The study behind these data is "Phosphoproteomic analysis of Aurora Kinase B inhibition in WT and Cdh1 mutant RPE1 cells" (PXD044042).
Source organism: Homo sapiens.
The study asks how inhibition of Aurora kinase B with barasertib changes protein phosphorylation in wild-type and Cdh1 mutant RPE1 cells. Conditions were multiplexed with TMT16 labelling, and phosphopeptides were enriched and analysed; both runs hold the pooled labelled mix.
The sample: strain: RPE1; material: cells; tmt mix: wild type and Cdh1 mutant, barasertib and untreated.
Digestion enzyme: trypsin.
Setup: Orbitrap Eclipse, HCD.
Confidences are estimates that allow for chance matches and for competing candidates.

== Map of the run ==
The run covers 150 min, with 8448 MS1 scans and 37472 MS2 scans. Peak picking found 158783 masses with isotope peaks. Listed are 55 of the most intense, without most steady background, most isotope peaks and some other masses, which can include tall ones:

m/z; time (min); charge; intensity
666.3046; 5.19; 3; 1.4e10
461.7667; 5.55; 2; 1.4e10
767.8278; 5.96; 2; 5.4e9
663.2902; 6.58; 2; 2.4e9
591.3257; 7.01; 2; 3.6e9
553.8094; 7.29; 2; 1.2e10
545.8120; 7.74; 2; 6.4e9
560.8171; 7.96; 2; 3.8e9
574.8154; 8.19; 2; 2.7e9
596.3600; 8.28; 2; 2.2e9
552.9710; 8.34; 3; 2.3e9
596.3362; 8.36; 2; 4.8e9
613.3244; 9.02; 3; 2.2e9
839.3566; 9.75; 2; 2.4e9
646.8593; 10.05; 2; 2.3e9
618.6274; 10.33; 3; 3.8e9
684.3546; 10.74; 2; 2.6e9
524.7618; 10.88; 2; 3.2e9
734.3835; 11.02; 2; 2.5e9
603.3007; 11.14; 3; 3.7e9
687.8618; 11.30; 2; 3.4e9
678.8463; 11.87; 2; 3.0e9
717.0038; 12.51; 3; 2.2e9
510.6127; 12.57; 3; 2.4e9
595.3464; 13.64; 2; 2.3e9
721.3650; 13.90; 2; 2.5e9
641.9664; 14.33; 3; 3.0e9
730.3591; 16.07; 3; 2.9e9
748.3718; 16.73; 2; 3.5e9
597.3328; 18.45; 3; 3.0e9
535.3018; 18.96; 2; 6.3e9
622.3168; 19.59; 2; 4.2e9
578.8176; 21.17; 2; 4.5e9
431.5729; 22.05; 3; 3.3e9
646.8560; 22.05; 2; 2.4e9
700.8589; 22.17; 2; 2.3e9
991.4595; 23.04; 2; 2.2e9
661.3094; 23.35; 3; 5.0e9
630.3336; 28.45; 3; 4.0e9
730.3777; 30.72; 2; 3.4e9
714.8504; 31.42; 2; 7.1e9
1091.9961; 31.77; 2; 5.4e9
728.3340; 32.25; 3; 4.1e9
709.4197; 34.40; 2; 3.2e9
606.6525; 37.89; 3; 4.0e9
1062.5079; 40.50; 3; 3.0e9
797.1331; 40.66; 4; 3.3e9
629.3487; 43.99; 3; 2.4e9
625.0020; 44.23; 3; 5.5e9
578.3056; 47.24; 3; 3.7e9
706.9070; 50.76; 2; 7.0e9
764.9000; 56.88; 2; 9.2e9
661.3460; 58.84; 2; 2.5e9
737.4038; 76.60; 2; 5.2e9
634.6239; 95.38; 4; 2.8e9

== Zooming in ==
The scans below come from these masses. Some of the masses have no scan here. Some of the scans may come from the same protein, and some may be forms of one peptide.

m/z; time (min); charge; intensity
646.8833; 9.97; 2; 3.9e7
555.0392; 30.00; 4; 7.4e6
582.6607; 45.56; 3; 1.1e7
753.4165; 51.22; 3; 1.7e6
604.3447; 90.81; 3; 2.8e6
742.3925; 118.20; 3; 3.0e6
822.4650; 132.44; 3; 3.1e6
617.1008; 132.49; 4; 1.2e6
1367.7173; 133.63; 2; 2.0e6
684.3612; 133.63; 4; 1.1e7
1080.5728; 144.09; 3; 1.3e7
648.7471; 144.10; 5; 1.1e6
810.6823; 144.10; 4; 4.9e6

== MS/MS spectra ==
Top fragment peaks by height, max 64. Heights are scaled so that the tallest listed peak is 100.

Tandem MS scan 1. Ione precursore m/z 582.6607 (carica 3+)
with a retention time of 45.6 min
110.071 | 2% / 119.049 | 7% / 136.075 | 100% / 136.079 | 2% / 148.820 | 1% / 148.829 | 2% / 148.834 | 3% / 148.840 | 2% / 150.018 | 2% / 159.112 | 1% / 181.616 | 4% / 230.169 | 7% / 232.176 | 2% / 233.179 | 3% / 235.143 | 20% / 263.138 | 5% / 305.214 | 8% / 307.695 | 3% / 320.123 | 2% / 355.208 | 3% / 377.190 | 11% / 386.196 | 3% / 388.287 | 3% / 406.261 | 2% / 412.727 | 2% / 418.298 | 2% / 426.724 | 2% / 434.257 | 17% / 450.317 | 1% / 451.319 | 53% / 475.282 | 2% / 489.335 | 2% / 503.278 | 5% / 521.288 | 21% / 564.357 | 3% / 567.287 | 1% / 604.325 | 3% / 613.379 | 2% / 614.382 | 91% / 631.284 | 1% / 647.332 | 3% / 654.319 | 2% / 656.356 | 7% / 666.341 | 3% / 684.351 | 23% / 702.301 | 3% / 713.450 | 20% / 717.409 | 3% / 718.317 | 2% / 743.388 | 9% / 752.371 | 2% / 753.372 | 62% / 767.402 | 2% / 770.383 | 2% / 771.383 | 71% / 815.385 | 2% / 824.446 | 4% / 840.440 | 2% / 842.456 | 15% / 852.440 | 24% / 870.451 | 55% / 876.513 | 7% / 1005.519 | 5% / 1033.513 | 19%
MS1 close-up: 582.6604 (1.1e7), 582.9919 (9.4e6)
Matched peaks: 136.075 -> immonium Y | 235.143 -> int. VY-CO | 263.138 -> int. VY | 305.214 -> cleaved tag | 307.695 -> y2 2+ | 406.261 -> a1 | 434.257 -> b1 | 451.319 -> y1 | 503.278 -> b2-H2O | 521.288 -> b2 | 614.382 -> y2 | 656.356 -> a3 | 666.341 -> b3-H2O | 684.351 -> b3 | 713.450 -> y3 | 743.388 -> a4 | 753.372 -> b4-H2O | 771.383 -> b4 | 842.456 -> a5 | 852.440 -> b5-H2O | 870.451 -> b5 | 876.513 -> y4 | 1005.519 -> a6 | 1033.513 -> b6
Candidates:
#1 (tmtpro)-ESYSVYVYK(tmtpro), secure
From: Histone H2B type 1-D (H2BC5, P58876) (or a close relative)

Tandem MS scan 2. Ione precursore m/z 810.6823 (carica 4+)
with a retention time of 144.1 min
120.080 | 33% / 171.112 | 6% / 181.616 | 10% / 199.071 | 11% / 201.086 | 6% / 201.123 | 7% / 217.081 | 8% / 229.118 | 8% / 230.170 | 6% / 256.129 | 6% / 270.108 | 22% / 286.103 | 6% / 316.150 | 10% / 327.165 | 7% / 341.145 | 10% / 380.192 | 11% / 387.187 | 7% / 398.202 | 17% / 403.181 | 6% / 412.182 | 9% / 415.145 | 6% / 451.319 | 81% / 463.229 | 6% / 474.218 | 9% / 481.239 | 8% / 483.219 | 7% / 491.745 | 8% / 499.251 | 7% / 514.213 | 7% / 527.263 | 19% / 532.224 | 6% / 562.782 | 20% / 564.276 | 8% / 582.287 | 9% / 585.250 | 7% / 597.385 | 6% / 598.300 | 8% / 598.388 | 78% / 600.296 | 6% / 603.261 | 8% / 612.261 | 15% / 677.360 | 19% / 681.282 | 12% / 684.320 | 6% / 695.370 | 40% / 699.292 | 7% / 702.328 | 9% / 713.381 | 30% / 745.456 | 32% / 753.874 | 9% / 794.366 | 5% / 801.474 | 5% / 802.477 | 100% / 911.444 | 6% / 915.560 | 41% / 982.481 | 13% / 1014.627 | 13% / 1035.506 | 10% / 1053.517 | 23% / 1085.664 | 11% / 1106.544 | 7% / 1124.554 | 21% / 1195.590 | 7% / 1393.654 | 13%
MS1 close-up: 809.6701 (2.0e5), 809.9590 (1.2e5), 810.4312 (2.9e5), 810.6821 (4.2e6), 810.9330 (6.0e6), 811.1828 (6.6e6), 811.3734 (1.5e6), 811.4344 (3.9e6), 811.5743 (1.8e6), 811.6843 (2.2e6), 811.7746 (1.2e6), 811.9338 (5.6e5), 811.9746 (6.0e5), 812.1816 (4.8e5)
Matched peaks: 120.080 -> immonium F | 171.112 -> int. VA | 199.071 -> int. ES-H2O | 201.086 -> int. AE | 201.123 -> int. SL | 217.081 -> int. ES | 229.118 -> int. VE | 256.129 -> b3 | 270.108 -> int. PDG | 316.150 -> int. VES | 327.165 -> b4 | 341.145 -> int. PDGA | 380.192 -> b5-H2O | 387.187 -> int. SEVA | 398.202 -> b5 | 403.181 -> int. VESS | 412.182 -> int. PDGAA | 451.319 -> y1 | 481.239 -> b6-H2O | 483.219 -> int. PDGAAA | 499.251 -> b6 | 582.287 -> b7-H2O | 598.388 -> y2 | 600.296 -> b7 | 695.370 -> b8-H2O | 713.381 -> b8 | 745.456 -> y3 | 802.477 -> y4 | 915.560 -> y5 | 982.481 -> b11 | 1014.627 -> y6 | 1035.506 -> b12-H2O | 1053.517 -> b12 | 1085.664 -> y7 | 1106.544 -> b13-H2O | 1124.554 -> b13 | 1195.590 -> b14 | 1393.654 -> b16-H2O
Candidates:
#1 TGPAATTLPDGAAAESLVESSEVAVIGFFK(tmtpro), secure
From: Protein disulfide-isomerase (P4HB, P07237)

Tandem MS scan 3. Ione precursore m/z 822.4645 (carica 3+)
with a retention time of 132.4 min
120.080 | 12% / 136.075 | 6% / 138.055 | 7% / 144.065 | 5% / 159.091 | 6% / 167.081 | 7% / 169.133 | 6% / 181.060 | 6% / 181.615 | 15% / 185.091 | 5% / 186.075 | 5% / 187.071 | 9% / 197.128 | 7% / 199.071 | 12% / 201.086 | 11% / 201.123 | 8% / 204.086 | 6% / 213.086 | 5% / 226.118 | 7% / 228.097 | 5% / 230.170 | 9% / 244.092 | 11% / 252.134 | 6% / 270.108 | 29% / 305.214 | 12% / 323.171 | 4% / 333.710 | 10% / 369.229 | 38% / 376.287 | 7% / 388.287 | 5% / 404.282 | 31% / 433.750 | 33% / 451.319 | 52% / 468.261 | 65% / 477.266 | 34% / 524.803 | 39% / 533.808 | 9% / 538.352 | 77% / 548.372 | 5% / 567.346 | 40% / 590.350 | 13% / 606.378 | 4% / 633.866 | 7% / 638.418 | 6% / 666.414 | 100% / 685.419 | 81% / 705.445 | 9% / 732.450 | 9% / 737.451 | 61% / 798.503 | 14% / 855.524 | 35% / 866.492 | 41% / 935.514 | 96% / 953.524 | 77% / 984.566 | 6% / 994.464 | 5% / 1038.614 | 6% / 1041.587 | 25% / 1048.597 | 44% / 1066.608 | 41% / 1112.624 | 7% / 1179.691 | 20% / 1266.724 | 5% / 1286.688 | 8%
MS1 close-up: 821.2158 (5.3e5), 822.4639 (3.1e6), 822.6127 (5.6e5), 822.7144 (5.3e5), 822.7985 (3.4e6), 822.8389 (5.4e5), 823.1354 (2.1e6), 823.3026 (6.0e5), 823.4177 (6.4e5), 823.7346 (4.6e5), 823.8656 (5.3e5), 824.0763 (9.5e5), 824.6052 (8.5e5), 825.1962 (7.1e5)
Matched peaks: 120.080 -> immonium F | 136.075 -> immonium Y | 187.071 -> int. GE | 201.086 -> int. AE | 201.123 -> int. SL | 244.092 -> int. GEG | 305.214 -> cleaved tag | 376.287 -> a1 | 404.282 -> b1 | 451.319 -> y1 | 538.352 -> y2 | 567.346 -> b2 | 638.418 -> a3 | 666.414 -> b3 | 685.419 -> y3 | 737.451 -> b4 | 798.503 -> y4 | 855.524 -> y5 | 866.492 -> b5 | 935.514 -> b6-H2O | 953.524 -> b6 | 984.566 -> y6 | 1038.614 -> a7 | 1041.587 -> y7 | 1048.597 -> b7-H2O | 1066.608 -> b7 | 1112.624 -> y8 | 1179.691 -> b8 | 1266.724 -> b9 | 1286.688 -> y10
Candidates:
#1 (tmtpro)-VYVAESLISSAGEGLFSK(tmtpro), secure
From: Histone-lysine N-methyltransferase SETD7 (SETD7, Q8WTS6)

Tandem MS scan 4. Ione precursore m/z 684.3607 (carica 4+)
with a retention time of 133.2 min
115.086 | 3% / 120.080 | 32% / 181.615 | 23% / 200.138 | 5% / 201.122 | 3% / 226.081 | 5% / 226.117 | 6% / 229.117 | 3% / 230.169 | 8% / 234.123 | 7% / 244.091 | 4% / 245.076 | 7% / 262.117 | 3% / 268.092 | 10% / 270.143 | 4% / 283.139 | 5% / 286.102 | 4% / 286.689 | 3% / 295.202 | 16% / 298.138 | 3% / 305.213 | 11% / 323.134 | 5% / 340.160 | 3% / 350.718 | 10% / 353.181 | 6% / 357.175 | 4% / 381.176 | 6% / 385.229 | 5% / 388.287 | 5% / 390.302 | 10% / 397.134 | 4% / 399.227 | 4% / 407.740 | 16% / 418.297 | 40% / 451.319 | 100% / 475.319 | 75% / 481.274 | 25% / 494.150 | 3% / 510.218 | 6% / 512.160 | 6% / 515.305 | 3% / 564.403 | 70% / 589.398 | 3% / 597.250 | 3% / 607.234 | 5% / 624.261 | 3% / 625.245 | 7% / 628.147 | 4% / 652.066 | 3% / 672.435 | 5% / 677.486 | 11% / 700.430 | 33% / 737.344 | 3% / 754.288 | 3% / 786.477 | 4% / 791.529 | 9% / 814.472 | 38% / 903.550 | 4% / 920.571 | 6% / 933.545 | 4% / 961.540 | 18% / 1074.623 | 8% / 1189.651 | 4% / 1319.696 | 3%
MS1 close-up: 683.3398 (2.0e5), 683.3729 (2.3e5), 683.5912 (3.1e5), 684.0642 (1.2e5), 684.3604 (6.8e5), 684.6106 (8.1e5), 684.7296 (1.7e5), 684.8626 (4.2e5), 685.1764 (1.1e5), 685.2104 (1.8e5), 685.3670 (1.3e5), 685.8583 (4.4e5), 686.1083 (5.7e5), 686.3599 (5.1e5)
Matched peaks: 120.080 -> immonium F | 201.122 -> int. ID-CO | 226.081 -> int. EN-H2O | 226.117 -> int. PQ | 229.117 -> int. ID | 234.123 -> int. NF-CO | 244.091 -> int. EN | 245.076 -> int. DE | 262.117 -> int. NF | 283.139 -> int. GPQ | 305.213 -> cleaved tag | 340.160 -> int. PQN | 357.175 -> int. IEN | 390.302 -> a1 | 418.297 -> b1 | 451.319 -> y1 | 475.319 -> b2 | 564.403 -> y2 | 672.435 -> a4 | 677.486 -> y3 | 700.430 -> b4 | 786.477 -> a5 | 791.529 -> y4 | 814.472 -> b5 | 903.550 -> y5-NH3 | 920.571 -> y5 | 933.545 -> a6 | 961.540 -> b6 | 1074.623 -> b7 | 1189.651 -> b8
Candidates:
#1 (tmtpro)-LGPQNFIDETS(ph)DIENLLK(tmtpro), uncertain
#2 (tmtpro)-LGPQNFIDET(ph)SDIENLLK(tmtpro), outside chance
From: Ribosome biogenesis protein BMS1 homolog (BMS1, Q14692)

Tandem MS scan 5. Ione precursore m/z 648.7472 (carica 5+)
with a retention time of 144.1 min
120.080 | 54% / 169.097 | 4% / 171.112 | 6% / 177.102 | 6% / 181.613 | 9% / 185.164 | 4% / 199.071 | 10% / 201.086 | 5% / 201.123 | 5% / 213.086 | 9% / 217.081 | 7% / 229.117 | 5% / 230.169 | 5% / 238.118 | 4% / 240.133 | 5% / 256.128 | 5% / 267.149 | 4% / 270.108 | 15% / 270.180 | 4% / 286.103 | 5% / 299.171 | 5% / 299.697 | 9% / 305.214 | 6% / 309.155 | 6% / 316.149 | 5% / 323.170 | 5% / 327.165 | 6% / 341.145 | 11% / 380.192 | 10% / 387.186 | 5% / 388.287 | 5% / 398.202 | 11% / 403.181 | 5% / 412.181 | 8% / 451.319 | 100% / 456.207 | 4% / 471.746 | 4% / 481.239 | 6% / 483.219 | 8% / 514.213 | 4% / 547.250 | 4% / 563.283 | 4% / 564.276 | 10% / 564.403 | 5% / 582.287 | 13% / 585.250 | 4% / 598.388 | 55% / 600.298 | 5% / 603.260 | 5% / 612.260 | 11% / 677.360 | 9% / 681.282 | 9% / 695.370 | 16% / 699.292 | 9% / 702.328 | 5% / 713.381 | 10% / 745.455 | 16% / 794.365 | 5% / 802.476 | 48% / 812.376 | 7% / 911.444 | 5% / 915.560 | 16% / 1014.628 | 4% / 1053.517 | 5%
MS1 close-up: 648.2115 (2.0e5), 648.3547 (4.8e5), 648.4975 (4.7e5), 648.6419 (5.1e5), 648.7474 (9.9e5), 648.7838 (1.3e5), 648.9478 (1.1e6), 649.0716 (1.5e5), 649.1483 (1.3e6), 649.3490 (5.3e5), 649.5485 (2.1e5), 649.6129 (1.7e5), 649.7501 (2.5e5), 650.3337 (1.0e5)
Same neutral mass as scan 2, in a different charge state and at about the same time. Recurring here: scan 2's b8, b12, y1, y2, y3, y4, y5 and y6.
Matched peaks: 120.080 -> immonium F | 169.097 -> int. PA | 171.112 -> int. VA | 199.071 -> int. ES-H2O | 201.086 -> int. AE | 201.123 -> int. SL | 213.086 -> int. PD | 217.081 -> int. ES | 229.117 -> int. VE | 238.118 -> b3-H2O | 240.133 -> int. PAA | 256.128 -> b3 | 270.108 -> int. PDG | 270.180 -> int. VAV | 299.171 -> a4 | 299.697 -> y2 2+ | 305.214 -> cleaved tag | 309.155 -> b4-H2O | 316.149 -> int. VES | 327.165 -> b4 | 341.145 -> int. PDGA | 380.192 -> b5-H2O | 387.186 -> int. SEVA | 398.202 -> b5 | 403.181 -> int. VESS | 412.181 -> int. PDGAA | 451.319 -> y1 | 481.239 -> b6-H2O | 483.219 -> int. PDGAAA | 582.287 -> b7-H2O | 598.388 -> y2 | 600.298 -> b7 | 695.370 -> b8-H2O | 713.381 -> b8 | 745.455 -> y3 | 802.476 -> y4 | 915.560 -> y5 | 1014.628 -> y6 | 1053.517 -> b12
Candidates:
#1 TGPAATTLPDGAAAESLVESSEVAVIGFFK(tmtpro), probable
From: Protein disulfide-isomerase (P4HB, P07237)

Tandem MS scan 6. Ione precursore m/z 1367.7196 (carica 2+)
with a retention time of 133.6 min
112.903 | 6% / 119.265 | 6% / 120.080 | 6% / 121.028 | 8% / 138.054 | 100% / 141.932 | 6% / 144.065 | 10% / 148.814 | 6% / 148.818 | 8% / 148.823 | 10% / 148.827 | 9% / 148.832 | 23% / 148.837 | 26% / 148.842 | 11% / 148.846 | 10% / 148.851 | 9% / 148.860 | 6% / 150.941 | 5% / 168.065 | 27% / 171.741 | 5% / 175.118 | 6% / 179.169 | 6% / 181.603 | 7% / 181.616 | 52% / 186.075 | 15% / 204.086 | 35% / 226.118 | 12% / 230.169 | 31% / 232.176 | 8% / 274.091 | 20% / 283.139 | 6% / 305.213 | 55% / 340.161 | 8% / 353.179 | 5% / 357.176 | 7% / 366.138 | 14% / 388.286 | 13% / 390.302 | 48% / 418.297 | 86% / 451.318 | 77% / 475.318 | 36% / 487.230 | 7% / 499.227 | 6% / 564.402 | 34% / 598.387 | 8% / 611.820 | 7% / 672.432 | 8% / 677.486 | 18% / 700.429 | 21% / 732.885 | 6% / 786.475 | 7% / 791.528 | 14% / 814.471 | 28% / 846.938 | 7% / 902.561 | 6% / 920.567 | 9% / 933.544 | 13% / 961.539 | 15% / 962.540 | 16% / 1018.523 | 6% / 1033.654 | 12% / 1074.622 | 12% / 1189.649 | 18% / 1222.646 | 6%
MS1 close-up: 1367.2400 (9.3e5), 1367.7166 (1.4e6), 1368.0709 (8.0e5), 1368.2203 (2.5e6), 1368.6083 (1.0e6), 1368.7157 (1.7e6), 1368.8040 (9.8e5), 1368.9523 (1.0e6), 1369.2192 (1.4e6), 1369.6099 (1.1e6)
Matched peaks: 120.080 -> immonium F | 283.139 -> int. GPQ | 305.213 -> cleaved tag | 340.161 -> int. PQN | 357.176 -> int. IEN | 390.302 -> a1 | 418.297 -> b1 | 451.318 -> y1 | 475.318 -> b2 | 487.230 -> int. PQNF | 564.402 -> y2 | 672.432 -> a4 | 677.486 -> y3 | 700.429 -> b4 | 786.475 -> a5 | 791.528 -> y4 | 814.471 -> b5 | 902.561 -> y5-H2O | 920.567 -> y5 | 933.544 -> a6 | 961.539 -> b6 | 962.540 -> b6 13C | 1033.654 -> y6 | 1074.622 -> b7 | 1189.649 -> b8
Candidates:
#1 (tmtpro)-LGPQNFIDET(ph)SDIENLLK(tmtpro), uncertain
#2 (tmtpro)-LGPQNFIDETS(ph)DIENLLK(tmtpro), uncertain
From: Ribosome biogenesis protein BMS1 homolog (BMS1, Q14692)

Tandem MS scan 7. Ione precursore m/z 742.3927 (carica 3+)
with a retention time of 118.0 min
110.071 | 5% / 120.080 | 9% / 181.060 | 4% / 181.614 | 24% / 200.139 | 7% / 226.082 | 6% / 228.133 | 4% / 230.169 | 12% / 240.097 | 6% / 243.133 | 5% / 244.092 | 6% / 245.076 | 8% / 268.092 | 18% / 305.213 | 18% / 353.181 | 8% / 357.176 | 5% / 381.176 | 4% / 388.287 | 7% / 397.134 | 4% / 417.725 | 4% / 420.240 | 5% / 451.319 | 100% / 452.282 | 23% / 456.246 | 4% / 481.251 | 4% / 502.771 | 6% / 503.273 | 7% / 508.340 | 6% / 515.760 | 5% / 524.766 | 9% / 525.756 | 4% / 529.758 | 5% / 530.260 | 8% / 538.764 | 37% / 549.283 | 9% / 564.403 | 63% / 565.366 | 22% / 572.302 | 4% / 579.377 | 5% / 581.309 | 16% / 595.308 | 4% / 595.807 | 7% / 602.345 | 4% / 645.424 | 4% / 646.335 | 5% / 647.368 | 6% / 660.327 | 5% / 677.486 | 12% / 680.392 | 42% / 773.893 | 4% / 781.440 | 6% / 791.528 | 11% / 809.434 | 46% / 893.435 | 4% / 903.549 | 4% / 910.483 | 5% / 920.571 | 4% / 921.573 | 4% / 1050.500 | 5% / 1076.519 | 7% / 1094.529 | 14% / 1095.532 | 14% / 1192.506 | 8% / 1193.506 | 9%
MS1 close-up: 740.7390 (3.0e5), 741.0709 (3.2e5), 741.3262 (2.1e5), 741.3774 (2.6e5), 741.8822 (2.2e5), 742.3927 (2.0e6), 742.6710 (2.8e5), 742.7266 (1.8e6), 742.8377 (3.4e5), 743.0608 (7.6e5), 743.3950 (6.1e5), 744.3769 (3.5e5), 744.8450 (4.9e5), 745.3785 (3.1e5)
Matched peaks: 120.080 -> immonium F | 200.139 -> int. NL-CO | 226.082 -> int. EN-H2O | 228.133 -> int. NL | 243.133 -> int. IE | 244.092 -> int. EN | 245.076 -> int. DE | 305.213 -> cleaved tag | 357.176 -> int. IEN | 451.319 -> y1 | 452.282 -> b1 | 564.403 -> y2 | 565.366 -> b2 | 677.486 -> y3 | 680.392 -> b3 | 781.440 -> a4 | 791.528 -> y4 | 809.434 -> b4 | 903.549 -> y5-NH3 | 910.483 -> b5 | 920.571 -> y5 | 921.573 -> y5 13C | 1094.529 -> b7-H3PO4 | 1095.532 -> b7-H3PO4 13C | 1192.506 -> b7 | 1193.506 -> b7 13C
Candidates:
#1 (tmtpro)-FIDETS(ph)DIENLLK(tmtpro), secure
From: Ribosome biogenesis protein BMS1 homolog (BMS1, Q14692)

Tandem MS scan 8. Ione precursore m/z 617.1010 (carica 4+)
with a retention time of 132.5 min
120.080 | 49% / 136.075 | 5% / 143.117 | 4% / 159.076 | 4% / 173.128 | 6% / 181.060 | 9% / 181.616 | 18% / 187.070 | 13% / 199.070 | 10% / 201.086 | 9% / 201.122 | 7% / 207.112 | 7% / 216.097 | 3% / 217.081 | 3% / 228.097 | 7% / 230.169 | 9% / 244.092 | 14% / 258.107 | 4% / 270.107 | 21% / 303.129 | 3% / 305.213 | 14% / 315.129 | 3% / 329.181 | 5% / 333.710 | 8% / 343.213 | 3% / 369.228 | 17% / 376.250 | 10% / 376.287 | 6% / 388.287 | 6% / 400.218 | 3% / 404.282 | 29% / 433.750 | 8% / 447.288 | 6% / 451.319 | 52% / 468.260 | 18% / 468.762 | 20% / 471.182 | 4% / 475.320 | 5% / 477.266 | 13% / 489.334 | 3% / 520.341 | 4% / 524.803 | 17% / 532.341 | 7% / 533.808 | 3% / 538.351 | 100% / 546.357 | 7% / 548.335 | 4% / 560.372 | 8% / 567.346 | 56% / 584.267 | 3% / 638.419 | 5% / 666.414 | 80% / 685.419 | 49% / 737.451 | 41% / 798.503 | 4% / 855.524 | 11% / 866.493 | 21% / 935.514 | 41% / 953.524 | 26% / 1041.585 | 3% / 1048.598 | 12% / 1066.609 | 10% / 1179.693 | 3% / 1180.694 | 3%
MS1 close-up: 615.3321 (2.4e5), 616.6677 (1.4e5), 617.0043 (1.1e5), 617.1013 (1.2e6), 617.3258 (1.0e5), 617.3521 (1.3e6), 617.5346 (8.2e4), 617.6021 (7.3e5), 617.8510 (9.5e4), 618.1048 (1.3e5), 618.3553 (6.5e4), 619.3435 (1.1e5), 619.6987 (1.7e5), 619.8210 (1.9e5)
Same neutral mass as scan 3, at another charge and at about the same time. Recurring here: scan 3's b7, b8, y1, y2, y3, y4, y5 and y7.
Matched peaks: 120.080 -> immonium F | 136.075 -> immonium Y | 159.076 -> int. SA | 173.128 -> int. SL-CO | 187.070 -> int. GE | 199.070 -> int. ES-H2O | 201.086 -> int. AE | 201.122 -> int. SL | 216.097 -> int. SAG | 217.081 -> int. ES | 244.092 -> int. GEG | 258.107 -> int. AGE | 303.129 -> int. SSAG | 305.213 -> cleaved tag | 315.129 -> int. AGEG | 343.213 -> y3 2+ | 376.287 -> a1 | 404.282 -> b1 | 451.319 -> y1 | 520.341 -> y2-H2O | 538.351 -> y2 | 567.346 -> b2 | 638.419 -> a3 | 666.414 -> b3 | 685.419 -> y3 | 737.451 -> b4 | 798.503 -> y4 | 855.524 -> y5 | 866.493 -> b5 | 935.514 -> b6-H2O | 953.524 -> b6 | 1041.585 -> y7 | 1048.598 -> b7-H2O | 1066.609 -> b7 | 1179.693 -> b8 | 1180.694 -> b8 13C
Candidates:
#1 (tmtpro)-VYVAESLISSAGEGLFSK(tmtpro), secure
From: Histone-lysine N-methyltransferase SETD7 (SETD7, Q8WTS6)

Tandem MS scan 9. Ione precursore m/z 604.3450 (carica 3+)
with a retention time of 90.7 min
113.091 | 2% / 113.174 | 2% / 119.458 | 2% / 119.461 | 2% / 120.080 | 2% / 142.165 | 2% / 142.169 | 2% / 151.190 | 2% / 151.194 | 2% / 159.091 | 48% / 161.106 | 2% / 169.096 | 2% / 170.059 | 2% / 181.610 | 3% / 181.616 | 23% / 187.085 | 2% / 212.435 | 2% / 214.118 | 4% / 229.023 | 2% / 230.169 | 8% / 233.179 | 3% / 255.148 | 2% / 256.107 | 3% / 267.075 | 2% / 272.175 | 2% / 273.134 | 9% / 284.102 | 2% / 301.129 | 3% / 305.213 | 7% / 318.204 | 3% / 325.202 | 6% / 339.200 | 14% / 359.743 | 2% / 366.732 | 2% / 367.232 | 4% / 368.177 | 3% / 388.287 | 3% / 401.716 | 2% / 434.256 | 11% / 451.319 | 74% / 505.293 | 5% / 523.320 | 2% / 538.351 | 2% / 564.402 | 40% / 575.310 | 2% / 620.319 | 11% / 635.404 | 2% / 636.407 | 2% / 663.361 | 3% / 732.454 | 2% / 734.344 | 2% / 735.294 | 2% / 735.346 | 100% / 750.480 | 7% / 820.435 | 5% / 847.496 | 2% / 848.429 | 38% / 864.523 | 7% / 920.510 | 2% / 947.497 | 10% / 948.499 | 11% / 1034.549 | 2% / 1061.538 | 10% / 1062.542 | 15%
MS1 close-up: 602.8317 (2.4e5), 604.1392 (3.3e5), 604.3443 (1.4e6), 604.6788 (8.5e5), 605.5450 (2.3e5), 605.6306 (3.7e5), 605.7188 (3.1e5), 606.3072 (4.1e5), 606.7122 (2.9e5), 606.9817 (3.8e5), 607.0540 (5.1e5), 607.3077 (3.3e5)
Matched peaks: 159.091 -> immonium W | 214.118 -> int. VN | 273.134 -> int. NW-CO | 301.129 -> int. NW | 305.213 -> cleaved tag | 367.232 -> y3-NH3 2+ | 434.256 -> b1 | 451.319 -> y1 | 505.293 -> b2 | 564.402 -> y2 | 620.319 -> b3 | 735.346 -> b4 | 750.480 -> y3 | 820.435 -> a5 | 847.496 -> y4-NH3 | 848.429 -> b5 | 864.523 -> y4 | 947.497 -> b6 | 948.499 -> b6 13C | 1061.538 -> b7
Candidates:
#1 (tmtpro)-EADDIVNWLK(tmtpro), secure
From: Protein disulfide-isomerase (P4HB, P07237)

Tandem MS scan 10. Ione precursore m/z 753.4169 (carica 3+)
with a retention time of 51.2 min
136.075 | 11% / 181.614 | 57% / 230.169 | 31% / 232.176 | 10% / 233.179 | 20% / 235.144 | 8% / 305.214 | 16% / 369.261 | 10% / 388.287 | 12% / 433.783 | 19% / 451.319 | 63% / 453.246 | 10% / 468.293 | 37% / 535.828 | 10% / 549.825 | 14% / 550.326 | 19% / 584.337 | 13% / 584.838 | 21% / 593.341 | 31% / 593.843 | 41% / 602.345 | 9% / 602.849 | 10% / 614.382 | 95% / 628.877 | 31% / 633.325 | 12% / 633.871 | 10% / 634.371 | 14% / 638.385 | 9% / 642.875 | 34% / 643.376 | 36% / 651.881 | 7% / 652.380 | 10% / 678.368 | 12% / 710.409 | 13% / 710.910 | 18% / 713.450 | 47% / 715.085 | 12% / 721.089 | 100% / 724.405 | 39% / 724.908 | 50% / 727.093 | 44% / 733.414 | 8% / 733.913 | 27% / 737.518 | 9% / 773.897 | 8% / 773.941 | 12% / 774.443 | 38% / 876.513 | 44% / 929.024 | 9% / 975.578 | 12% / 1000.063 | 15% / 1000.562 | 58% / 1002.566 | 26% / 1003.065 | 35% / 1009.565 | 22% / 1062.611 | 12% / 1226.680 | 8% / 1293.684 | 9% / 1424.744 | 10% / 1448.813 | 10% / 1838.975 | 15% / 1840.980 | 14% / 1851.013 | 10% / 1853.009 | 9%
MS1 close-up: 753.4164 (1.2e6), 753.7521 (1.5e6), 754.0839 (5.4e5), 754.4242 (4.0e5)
Compared with scan 1, this peptide measures about 512.27 Da heavier. Shared peaks include scan 1's y1, y2, y3 and y4.
Matched peaks: 136.075 -> immonium Y | 305.214 -> cleaved tag | 369.261 -> b1 2+ | 433.783 -> b2 2+ | 451.319 -> y1 | 468.293 -> b3-H3PO4 2+ | 549.825 -> b4-H3PO4 2+ | 550.326 -> b4-H3PO4 2+ 13C | 593.341 -> b5-H3PO4 2+ | 593.843 -> b5-H3PO4 2+ 13C | 614.382 -> y2 | 633.325 -> b5-H2O 2+ | 642.875 -> b6-H3PO4 2+ | 643.376 -> b6-H3PO4 2+ 13C | 713.450 -> y3 | 724.405 -> b7-H3PO4 2+ | 724.908 -> b7-H3PO4 2+ 13C | 737.518 -> b1 | 773.941 -> b8-H3PO4 2+ | 876.513 -> y4 | 975.578 -> y5 | 1062.611 -> y6
Candidates:
#1 (tmtpro)-K(tmtpro)ES(ph)YSVYVYK(tmtpro), secure
From: Histone H2B type 1-D (H2BC5, P58876) (or a close relative)

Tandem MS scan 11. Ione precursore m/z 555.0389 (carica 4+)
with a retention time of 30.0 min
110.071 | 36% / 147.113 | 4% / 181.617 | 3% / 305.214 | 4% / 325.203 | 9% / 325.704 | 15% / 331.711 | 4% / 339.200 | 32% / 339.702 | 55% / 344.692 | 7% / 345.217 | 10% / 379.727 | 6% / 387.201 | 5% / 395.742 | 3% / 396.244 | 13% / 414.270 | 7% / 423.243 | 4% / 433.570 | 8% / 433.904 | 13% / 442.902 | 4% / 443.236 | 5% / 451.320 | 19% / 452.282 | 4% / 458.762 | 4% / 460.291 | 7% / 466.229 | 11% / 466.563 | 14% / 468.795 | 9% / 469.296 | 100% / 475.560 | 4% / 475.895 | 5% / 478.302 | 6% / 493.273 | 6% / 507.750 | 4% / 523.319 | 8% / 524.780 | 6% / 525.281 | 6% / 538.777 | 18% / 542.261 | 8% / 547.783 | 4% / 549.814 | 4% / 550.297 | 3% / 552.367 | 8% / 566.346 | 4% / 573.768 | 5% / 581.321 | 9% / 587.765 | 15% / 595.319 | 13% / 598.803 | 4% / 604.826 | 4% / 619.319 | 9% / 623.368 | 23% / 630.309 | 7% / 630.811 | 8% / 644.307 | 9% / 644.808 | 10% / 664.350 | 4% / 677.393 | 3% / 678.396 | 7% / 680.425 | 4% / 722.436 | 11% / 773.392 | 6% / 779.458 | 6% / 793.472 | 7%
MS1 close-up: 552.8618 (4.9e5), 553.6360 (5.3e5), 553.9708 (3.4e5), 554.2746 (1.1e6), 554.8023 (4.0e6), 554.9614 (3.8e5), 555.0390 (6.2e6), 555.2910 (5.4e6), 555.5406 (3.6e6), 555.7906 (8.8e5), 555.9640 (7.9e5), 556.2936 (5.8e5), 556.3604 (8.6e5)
Matched peaks: 110.071 -> immonium H | 305.214 -> cleaved tag | 345.217 -> b3 2+ | 379.727 -> b4-H3PO4 2+ | 423.243 -> b5-H3PO4 2+ | 451.320 -> y1 | 458.762 -> b6-H3PO4 2+ | 475.560 -> b9 3+ | 475.895 -> b9 3+ 13C | 507.750 -> b6 2+ | 538.777 -> b7-H3PO4 2+ | 566.346 -> y2 | 587.765 -> b7 2+ | 595.319 -> b8-H3PO4 2+ | 623.368 -> y3 | 644.307 -> b8 2+ | 644.808 -> b8 2+ 13C | 722.436 -> y4 | 773.392 -> y12-H3PO4 2+ | 793.472 -> y5
Candidates:
#1 (tmtpro)-RLDS(ph)SAC(cam)LHAVGDK(tmtpro), probable
#2 (tmtpro)-RLDSS(ph)AC(cam)LHAVGDK(tmtpro), outside chance
From: Glutamine--fructose-6-phosphate aminotransferase [isomerizing] 2 (GFPT2, O94808)

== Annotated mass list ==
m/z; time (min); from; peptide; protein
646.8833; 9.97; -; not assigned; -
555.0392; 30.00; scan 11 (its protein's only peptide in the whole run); (tmtpro)-RLDS(ph)SAC(cam)LHAVGDK(tmtpro) (site uncertain); GFPT2 (rests on one peptide)
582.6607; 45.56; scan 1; (tmtpro)-ESYSVYVYK(tmtpro); H2BC5 (or a close relative)
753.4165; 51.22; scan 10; (tmtpro)-K(tmtpro)ES(ph)YSVYVYK(tmtpro); H2BC5 (or a close relative)
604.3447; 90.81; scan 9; (tmtpro)-EADDIVNWLK(tmtpro); P4HB
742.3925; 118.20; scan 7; (tmtpro)-FIDETS(ph)DIENLLK(tmtpro); BMS1
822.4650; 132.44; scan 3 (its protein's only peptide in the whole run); (tmtpro)-VYVAESLISSAGEGLFSK(tmtpro); SETD7 (rests on one peptide)
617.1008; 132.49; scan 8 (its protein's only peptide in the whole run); (tmtpro)-VYVAESLISSAGEGLFSK(tmtpro); SETD7 (rests on one peptide)
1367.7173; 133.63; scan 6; (tmtpro)-LGPQNFIDET(ph)SDIENLLK(tmtpro) (site uncertain); BMS1
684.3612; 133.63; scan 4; (tmtpro)-LGPQNFIDETS(ph)DIENLLK(tmtpro) (site uncertain); BMS1
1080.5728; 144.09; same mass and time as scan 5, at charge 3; TGPAATTLPDGAAAESLVESSEVAVIGFFK(tmtpro); P4HB
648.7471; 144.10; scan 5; TGPAATTLPDGAAAESLVESSEVAVIGFFK(tmtpro); P4HB
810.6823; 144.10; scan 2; TGPAATTLPDGAAAESLVESSEVAVIGFFK(tmtpro); P4HB

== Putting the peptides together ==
- Scans 1 and 10: 2 peptides of Histone H2B type 1-D (H2BC5, P58876). These scans cover residues 35-44 of its 126 residues. Each could also come from a close relative.
- Scans 2, 5 and 9: 2 peptides of Protein disulfide-isomerase (P4HB, P07237). These scans cover residues 121-130 and 133-162 of its 508 residues.
- Scans 4, 6 and 7: 2 peptides of Ribosome biogenesis protein BMS1 homolog (BMS1, Q14692). These scans cover residues 629-646 of its 1282 residues.